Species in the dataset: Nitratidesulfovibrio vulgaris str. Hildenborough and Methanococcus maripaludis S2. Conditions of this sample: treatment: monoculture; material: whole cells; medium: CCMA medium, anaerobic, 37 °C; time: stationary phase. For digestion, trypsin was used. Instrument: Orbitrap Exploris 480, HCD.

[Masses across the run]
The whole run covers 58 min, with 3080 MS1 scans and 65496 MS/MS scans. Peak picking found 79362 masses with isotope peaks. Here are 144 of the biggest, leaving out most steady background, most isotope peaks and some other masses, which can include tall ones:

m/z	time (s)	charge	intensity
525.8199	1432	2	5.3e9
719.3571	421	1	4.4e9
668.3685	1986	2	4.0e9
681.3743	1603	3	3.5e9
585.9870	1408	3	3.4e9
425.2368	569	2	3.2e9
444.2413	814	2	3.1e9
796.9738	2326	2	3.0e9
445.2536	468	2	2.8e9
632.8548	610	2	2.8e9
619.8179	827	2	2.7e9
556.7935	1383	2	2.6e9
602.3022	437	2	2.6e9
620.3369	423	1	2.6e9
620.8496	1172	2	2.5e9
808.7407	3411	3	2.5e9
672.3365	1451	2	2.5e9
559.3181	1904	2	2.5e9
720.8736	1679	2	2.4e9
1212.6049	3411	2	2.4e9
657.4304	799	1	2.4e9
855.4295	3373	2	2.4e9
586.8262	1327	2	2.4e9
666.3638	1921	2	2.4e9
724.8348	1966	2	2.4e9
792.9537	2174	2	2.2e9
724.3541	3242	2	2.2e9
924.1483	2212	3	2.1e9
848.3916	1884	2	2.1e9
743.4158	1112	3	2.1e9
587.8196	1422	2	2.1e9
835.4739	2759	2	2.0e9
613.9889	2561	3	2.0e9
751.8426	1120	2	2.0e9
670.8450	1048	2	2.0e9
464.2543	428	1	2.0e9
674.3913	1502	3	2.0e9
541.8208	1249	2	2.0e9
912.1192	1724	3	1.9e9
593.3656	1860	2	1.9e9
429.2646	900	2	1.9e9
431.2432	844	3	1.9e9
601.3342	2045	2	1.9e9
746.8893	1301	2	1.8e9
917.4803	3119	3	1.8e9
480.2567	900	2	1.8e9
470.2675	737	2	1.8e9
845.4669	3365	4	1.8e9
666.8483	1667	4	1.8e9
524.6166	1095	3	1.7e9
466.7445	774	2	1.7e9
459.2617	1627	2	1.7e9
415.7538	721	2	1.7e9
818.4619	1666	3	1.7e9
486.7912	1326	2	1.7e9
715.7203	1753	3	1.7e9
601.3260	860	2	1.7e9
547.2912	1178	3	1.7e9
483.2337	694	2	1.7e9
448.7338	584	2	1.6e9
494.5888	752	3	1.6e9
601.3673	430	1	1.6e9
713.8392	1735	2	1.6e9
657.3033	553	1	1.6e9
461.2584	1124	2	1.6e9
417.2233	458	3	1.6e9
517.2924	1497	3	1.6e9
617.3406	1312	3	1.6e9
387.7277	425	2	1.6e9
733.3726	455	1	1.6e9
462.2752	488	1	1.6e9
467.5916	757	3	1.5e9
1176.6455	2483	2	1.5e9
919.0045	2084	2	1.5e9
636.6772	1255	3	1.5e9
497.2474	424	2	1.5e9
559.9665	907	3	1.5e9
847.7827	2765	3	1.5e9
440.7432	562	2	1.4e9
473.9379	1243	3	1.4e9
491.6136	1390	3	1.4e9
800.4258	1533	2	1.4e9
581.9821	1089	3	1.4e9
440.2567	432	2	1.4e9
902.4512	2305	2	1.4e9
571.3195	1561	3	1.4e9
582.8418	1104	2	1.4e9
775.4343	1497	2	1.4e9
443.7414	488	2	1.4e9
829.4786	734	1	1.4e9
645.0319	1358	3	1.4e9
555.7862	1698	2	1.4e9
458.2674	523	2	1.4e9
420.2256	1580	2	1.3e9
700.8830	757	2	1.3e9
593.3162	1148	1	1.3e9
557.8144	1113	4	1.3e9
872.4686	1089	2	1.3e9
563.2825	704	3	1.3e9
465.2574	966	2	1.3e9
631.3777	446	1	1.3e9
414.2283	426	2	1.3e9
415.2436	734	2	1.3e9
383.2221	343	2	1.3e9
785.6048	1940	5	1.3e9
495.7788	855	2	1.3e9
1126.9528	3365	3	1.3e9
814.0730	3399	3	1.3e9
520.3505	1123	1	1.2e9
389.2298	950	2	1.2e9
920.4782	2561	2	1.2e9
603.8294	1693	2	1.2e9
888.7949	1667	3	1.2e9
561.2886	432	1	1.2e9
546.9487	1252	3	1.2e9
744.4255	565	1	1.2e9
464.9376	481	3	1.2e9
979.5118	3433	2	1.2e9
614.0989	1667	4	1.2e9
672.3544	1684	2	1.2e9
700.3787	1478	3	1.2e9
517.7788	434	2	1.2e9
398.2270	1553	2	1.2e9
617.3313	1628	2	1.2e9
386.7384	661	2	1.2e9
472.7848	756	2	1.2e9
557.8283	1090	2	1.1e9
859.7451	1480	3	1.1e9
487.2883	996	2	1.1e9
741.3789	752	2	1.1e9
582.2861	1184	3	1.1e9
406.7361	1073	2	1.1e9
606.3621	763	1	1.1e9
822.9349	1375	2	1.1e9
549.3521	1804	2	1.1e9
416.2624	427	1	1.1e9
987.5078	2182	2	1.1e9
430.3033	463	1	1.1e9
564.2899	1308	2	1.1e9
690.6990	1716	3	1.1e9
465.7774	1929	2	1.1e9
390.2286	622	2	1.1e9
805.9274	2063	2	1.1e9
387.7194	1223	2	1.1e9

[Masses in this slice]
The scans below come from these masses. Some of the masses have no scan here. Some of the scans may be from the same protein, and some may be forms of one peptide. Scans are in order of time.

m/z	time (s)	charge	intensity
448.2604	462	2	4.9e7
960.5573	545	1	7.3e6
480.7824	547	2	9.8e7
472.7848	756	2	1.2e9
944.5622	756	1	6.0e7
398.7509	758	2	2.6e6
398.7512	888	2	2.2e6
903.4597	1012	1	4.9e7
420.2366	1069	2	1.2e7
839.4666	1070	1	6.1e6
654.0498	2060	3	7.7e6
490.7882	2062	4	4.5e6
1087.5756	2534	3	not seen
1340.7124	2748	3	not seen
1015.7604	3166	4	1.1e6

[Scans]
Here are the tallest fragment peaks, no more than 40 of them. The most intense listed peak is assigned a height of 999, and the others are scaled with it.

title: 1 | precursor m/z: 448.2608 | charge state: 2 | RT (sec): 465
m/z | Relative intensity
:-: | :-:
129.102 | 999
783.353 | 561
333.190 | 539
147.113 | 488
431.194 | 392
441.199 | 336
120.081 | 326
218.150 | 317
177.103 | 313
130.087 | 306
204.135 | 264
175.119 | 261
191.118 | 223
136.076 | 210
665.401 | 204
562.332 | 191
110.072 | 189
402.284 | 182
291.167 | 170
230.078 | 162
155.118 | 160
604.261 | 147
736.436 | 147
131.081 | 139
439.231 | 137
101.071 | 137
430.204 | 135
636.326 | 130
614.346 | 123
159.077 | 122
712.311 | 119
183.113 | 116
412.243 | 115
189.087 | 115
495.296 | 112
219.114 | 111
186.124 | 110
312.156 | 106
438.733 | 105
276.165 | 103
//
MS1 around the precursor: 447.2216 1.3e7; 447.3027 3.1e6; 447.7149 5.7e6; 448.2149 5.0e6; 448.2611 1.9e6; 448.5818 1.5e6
Suggested sequence: ASAGLYKGK isolated at M+1, probability 99%
Source protein: Molybdenum cofactor biosynthesis protein (moaB, Q6LX67)
Annotation: y1-H2O = 129.10; y1 = 147.11; y1-NH3 = 130.09; y2 = 204.14; immonium Y = 136.08; y6 = 665.40; y7 = 736.44; a2 = 131.08; b2 = 159.08; y8²⁺ = 412.24; y4 = 495.30; y2-H2O = 186.12

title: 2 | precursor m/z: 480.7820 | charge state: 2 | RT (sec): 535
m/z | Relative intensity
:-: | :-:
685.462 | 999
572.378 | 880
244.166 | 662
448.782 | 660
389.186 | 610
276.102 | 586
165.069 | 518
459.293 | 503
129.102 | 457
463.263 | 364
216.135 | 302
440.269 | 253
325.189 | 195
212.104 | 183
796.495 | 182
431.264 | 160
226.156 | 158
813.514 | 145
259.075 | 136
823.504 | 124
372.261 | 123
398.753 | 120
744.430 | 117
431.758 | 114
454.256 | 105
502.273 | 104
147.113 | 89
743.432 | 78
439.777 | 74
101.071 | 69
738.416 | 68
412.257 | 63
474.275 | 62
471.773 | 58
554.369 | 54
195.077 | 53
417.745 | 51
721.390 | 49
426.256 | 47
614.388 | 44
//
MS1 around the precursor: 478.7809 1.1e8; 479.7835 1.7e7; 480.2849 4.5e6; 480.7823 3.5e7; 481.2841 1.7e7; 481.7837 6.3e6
Suggested sequence: M(ox)QLISKPK, probability 99%
Source protein: Small ribosomal subunit protein eS27 (rps27e, Q6LWK1)
Annotation: y6 = 685.46; y5 = 572.38; y2 = 244.17; parent-CH4SO²⁺ = 448.78; b3 = 389.19; b2 = 276.10; y4 = 459.29; y1-H2O = 129.10; internal SK = 216.14; b3-CH4SO = 325.19; b2-CH4SO = 212.10; y7-NH3 = 796.50; y2-H2O = 226.16; y7 = 813.51; b2-NH3 = 259.08; y3 = 372.26; y7-NH3²⁺ = 398.75; b4 = 502.27; y1 = 147.11; immonium Q = 101.07; a4 = 474.28; parent-H2O²⁺ = 471.77; y5-H2O = 554.37

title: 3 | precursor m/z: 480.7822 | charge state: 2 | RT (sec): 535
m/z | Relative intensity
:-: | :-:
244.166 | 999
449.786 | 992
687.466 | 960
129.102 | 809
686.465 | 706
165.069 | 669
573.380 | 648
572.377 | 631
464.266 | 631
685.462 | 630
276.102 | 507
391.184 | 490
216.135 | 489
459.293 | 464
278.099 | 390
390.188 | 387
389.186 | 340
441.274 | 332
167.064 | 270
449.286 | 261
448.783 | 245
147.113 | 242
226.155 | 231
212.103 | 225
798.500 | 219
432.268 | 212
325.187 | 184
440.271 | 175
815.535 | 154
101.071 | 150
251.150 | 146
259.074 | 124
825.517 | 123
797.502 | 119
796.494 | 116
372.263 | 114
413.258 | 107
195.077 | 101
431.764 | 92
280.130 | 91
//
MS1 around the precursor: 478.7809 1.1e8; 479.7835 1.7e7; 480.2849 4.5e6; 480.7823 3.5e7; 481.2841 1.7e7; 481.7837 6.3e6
Same precursor as scan 2 and at about the same time. Shared peaks include that scan's b2, b3, y1, y2, y3, y4, y5 and y6.
Suggested sequence: M(ox)QLISKPK, probability 99%
Source protein: Small ribosomal subunit protein eS27 (rps27e, Q6LWK1)
Annotation: y2 = 244.17; y1-H2O = 129.10; y5 = 572.38; y6 = 685.46; b2 = 276.10; y4 = 459.29; b3 = 389.19; parent-CH4SO²⁺ isotope = 449.29; parent-CH4SO²⁺ = 448.78; y1 = 147.11; y2-H2O = 226.16; b2-CH4SO = 212.10; b3-CH4SO = 325.19; immonium Q = 101.07; b2-NH3 = 259.07; y7-NH3 isotope = 797.50; y7-NH3 = 796.49; y3 = 372.26

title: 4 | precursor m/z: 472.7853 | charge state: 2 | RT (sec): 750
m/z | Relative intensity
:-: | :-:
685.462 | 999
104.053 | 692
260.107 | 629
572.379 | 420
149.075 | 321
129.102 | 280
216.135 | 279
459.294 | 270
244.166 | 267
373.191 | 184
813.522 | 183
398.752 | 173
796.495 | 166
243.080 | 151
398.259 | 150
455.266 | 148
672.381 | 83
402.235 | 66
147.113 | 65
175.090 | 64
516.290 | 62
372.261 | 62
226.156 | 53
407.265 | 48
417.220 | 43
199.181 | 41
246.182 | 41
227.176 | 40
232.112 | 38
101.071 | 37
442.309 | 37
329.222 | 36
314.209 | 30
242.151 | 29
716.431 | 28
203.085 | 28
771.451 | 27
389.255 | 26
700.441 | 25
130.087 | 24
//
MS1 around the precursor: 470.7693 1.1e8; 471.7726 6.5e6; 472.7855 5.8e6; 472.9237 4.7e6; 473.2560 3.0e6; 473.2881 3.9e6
Against scan 2, this peptide measures about 15.99 Da lighter. Shared peaks include that scan's y1, y2, y3, y4, y5, y6 and y7. Moved by the same mass: that scan's b2 to 260.11, b3 to 373.19.
Suggested sequence: MQLISKPK, probability 99%
Source protein: Small ribosomal subunit protein eS27 (rps27e, Q6LWK1)
Annotation: y6 = 685.46; immonium M = 104.05; b2 = 260.11; y5 = 572.38; y1-H2O = 129.10; internal SK = 216.14; y4 = 459.29; y2 = 244.17; b3 = 373.19; y7 = 813.52; y7-NH3²⁺ = 398.75; y7-NH3 = 796.50; b2-NH3 = 243.08; y7-H2O²⁺ = 398.26; y1 = 147.11; y3 = 372.26; y2-H2O = 226.16; y7²⁺ = 407.27; internal LI-CO = 199.18; internal LI = 227.18; a2 = 232.11; immonium Q = 101.07; internal ISK = 329.22; internal LIS = 314.21; internal QL = 242.15; y1-NH3 = 130.09
Another precursor seems to contribute: ATVGVVAGGGR (2+, m/z 472.27): y5 = 417.22; y6 = 516.29; y8 = 672.38; y9 = 771.45

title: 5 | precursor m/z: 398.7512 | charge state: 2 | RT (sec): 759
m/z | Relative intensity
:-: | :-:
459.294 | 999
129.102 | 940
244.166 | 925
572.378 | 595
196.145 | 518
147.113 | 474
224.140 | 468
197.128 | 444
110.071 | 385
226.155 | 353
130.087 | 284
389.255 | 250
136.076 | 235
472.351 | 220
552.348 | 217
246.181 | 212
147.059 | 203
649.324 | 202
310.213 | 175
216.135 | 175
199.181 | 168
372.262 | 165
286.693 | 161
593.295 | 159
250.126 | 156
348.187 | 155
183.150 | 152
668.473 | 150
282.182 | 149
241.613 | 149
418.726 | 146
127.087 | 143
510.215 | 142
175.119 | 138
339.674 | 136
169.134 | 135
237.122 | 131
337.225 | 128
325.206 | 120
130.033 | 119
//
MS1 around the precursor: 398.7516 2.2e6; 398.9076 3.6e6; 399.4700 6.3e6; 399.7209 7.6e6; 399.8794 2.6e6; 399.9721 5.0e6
Compared with scan 4, the neutral mass is about 148.07 Da lighter. Shared peaks include that scan's y1, y2, y3, y4 and y5.
Suggested sequence: (pyro)-QLISKPK, probability 95%
Source protein: Small ribosomal subunit protein eS27 (rps27e, Q6LWK1)
Annotation: y4 = 459.29; y1-H2O = 129.10; y2 = 244.17; y5 = 572.38; y1 = 147.11; a2 = 197.13; y2-H2O = 226.16; y1-NH3 = 130.09; a3 = 310.21; y3 = 372.26; y5²⁺ = 286.69

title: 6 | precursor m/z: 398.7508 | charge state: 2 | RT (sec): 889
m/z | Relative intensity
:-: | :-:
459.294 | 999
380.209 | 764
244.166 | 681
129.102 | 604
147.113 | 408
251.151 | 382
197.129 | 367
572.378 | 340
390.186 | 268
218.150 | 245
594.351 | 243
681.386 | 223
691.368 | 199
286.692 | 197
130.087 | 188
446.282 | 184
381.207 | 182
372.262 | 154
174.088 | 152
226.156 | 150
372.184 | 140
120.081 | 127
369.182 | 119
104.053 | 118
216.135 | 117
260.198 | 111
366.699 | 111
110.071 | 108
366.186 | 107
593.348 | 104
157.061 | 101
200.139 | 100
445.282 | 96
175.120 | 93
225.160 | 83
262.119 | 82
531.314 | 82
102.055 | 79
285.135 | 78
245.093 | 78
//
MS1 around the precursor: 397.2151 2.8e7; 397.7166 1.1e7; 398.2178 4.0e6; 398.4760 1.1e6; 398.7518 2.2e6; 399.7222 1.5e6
Same precursor as scan 5, but 2 min later. Shared peaks include scan 5's y1, y2, y3, y4, y5 and y5²⁺.
Suggested sequence: (pyro)-QLISKPK, probability 95%
Source protein: Small ribosomal subunit protein eS27 (rps27e, Q6LWK1)
Annotation: y4 = 459.29; y2 = 244.17; y1-H2O = 129.10; y1 = 147.11; a2 = 197.13; y5 = 572.38; y5²⁺ = 286.69; y1-NH3 = 130.09; y3 = 372.26; y2-H2O = 226.16

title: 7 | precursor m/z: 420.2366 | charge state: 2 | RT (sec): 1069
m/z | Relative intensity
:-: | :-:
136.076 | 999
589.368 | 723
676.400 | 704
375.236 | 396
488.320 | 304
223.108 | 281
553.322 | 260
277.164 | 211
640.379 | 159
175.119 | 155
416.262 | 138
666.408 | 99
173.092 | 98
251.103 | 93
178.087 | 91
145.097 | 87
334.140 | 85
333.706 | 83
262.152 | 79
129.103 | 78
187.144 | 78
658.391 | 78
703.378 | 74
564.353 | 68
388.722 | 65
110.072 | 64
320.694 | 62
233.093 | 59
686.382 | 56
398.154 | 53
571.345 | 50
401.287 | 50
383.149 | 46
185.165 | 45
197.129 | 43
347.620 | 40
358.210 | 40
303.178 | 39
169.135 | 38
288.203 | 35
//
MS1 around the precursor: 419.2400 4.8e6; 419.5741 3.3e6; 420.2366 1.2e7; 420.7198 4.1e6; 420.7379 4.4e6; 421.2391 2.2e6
Suggested sequence: YSTILSR, probability 98%
Source protein: Molybdenum cofactor biosynthesis protein (moaB, Q6LX67)
Annotation: immonium Y = 136.08; y5 = 589.37; y6 = 676.40; y3 = 375.24; y4 = 488.32; a2 = 223.11; y1 = 175.12; b2 = 251.10; b3-H2O = 334.14; y2 = 262.15; y6-H2O = 658.39; b2-H2O = 233.09; y3-NH3 = 358.21

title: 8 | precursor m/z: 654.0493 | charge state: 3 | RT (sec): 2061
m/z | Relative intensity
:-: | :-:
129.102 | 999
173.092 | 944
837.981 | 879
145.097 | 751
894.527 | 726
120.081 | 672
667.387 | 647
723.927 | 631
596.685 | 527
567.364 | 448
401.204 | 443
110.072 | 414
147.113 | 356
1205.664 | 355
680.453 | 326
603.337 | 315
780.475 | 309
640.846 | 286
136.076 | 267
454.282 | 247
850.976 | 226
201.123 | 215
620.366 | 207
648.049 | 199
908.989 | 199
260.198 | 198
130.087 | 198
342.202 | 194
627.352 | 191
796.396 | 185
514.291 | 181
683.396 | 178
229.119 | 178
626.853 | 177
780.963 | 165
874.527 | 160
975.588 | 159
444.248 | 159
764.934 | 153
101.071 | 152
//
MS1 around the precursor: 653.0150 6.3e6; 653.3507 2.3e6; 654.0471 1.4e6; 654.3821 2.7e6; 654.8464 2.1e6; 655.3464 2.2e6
Suggested sequence: TALDIIKTETGHIIGHIK, probability 85%; TALDIIKTETGHILGHIK, probability 15%
These differ only by I and L, which have the same mass.
Source protein: Molybdenum cofactor biosynthesis protein (moaB, Q6LX67)
Annotation (best match): y1-H2O = 129.10; b2 = 173.09; y15²⁺ = 837.98; a2 = 145.10; y16²⁺ = 894.53; y12²⁺ = 667.39; y13²⁺ = 723.93; y16³⁺ = 596.69; y5 = 567.36; b4 = 401.20; immonium H = 110.07; y1 = 147.11; y11 = 1205.66; y6 = 680.45; y11²⁺ = 603.34; y14²⁺ = 780.48; b12²⁺ = 640.85; y4 = 454.28; b16²⁺ = 850.98; internal LD-CO = 201.12; y17³⁺ = 620.37; parent-H2O³⁺ = 648.05; y2 = 260.20; y1-NH3 = 130.09; internal LDI = 342.20; b5 = 514.29; internal LD = 229.12; y8 = 874.53; y9 = 975.59

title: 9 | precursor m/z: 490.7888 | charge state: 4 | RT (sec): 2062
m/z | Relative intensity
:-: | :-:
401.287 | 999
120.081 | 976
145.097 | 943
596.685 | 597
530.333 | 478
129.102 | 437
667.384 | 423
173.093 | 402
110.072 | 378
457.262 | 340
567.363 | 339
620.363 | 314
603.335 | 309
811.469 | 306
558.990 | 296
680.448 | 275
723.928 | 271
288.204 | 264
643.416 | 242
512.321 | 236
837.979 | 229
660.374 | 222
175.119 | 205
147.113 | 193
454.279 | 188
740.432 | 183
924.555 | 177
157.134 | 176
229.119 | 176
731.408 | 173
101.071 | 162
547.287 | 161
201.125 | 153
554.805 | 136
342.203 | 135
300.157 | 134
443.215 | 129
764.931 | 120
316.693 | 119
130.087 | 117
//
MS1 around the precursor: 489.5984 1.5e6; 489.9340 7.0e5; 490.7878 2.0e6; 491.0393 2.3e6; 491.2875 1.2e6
The same neutral mass as scan 8, in a different charge state and at about the same time. The peaks in common include scan 8's y5, y6, y11²⁺, y12²⁺, y13²⁺, y15²⁺, y16³⁺ and y17³⁺.
Suggested sequence: TALDIIKTETGHIIGHIK, probability 85%; TALDIIKTETGHILGHIK, probability 15%
These differ only by I and L, which have the same mass.
Source protein: Molybdenum cofactor biosynthesis protein (moaB, Q6LX67)
Annotation (best match): a2 = 145.10; y16³⁺ = 596.69; y1-H2O = 129.10; y12²⁺ = 667.38; b2 = 173.09; immonium H = 110.07; y5 = 567.36; y17³⁺ = 620.36; y11²⁺ = 603.34; y15³⁺ = 558.99; y6 = 680.45; y13²⁺ = 723.93; y15²⁺ = 837.98; y1 = 147.11; y4 = 454.28; internal LD = 229.12; internal LD-CO = 201.13; internal LDI = 342.20; internal ALD = 300.16; y1-NH3 = 130.09

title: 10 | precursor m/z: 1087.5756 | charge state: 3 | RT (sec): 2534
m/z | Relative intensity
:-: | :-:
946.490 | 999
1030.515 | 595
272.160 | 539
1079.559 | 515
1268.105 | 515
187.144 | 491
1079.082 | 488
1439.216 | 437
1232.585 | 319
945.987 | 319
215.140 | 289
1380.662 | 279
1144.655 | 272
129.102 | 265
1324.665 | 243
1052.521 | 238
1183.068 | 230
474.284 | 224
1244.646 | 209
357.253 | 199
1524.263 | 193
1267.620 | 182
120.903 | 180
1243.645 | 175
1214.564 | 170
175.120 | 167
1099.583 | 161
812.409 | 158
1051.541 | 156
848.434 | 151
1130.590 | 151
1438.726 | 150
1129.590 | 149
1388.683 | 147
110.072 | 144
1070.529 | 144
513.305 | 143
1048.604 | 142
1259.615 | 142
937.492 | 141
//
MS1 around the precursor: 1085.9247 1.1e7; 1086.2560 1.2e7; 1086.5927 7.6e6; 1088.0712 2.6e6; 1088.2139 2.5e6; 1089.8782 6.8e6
Suggested sequence: no peptide assigned

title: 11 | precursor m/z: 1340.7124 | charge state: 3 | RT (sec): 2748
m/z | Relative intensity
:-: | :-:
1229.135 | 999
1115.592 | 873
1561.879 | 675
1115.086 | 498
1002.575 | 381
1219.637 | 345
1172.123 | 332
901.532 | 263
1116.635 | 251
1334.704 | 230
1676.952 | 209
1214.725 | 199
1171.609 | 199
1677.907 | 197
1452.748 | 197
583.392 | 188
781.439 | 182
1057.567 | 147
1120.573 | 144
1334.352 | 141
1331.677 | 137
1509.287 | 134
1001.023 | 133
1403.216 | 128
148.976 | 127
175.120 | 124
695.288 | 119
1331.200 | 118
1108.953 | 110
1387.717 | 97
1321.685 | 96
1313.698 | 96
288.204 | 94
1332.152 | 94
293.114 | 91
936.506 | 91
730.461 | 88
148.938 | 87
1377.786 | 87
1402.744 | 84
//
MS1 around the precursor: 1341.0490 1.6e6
Suggested sequence: no confident match
Several fragments fit a peptide of similar m/z: YESSIDGLVRVPAKDQLELDIDPSYVITGNFPVVIR (3+, m/z 1340.05): y1 = 175.12; y2 = 288.20; b2 = 293.11; y5 = 583.39; b6 = 695.29; y6 = 730.46; y9 = 1002.58; y11 = 1214.73; b11 = 1219.64; y12 = 1377.79; b13 = 1387.72; y14 = 1561.88

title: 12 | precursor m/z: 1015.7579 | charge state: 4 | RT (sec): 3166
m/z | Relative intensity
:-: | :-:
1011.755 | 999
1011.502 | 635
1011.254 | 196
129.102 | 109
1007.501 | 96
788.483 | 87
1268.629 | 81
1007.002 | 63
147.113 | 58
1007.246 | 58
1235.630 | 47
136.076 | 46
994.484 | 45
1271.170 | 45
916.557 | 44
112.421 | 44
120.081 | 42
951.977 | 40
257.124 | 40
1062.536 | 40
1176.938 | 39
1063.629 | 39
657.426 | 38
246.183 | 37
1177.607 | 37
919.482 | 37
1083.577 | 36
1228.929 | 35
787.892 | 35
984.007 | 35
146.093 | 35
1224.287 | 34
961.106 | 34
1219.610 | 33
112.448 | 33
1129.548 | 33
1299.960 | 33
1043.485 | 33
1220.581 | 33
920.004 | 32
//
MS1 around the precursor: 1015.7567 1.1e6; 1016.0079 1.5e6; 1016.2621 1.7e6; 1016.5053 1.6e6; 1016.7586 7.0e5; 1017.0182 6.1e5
Suggested sequence: none found

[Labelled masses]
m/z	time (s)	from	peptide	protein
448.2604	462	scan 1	ASAGLYKGK isolated at M+1	moaB
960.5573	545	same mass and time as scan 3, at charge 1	M(ox)QLISKPK	rps27e
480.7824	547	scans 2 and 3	M(ox)QLISKPK	rps27e
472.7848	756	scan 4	MQLISKPK	rps27e
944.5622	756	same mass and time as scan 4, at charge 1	MQLISKPK	rps27e
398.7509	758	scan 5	(pyro)-QLISKPK	rps27e
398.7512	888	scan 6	(pyro)-QLISKPK	rps27e
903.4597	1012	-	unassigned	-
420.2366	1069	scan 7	YSTILSR	moaB
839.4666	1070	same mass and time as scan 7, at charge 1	YSTILSR	moaB
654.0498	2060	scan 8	TALDIIKTETGHIIGHIK	moaB
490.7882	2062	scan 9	TALDIIKTETGHIIGHIK	moaB
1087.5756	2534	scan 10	unassigned	-
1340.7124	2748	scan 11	unassigned	-
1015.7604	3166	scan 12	unassigned	-

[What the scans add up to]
- Scans 1, 7, 8 and 9: 3 peptides of Molybdenum cofactor biosynthesis protein (moaB, Q6LX67). These scans cover residues 115-130 and 144-161 of its 161 residues.
- Scans 2, 3, 4, 5 and 6: 2 peptides of Small ribosomal subunit protein eS27 (rps27e, Q6LWK1). These scans cover residues 1-8 of its 61 residues.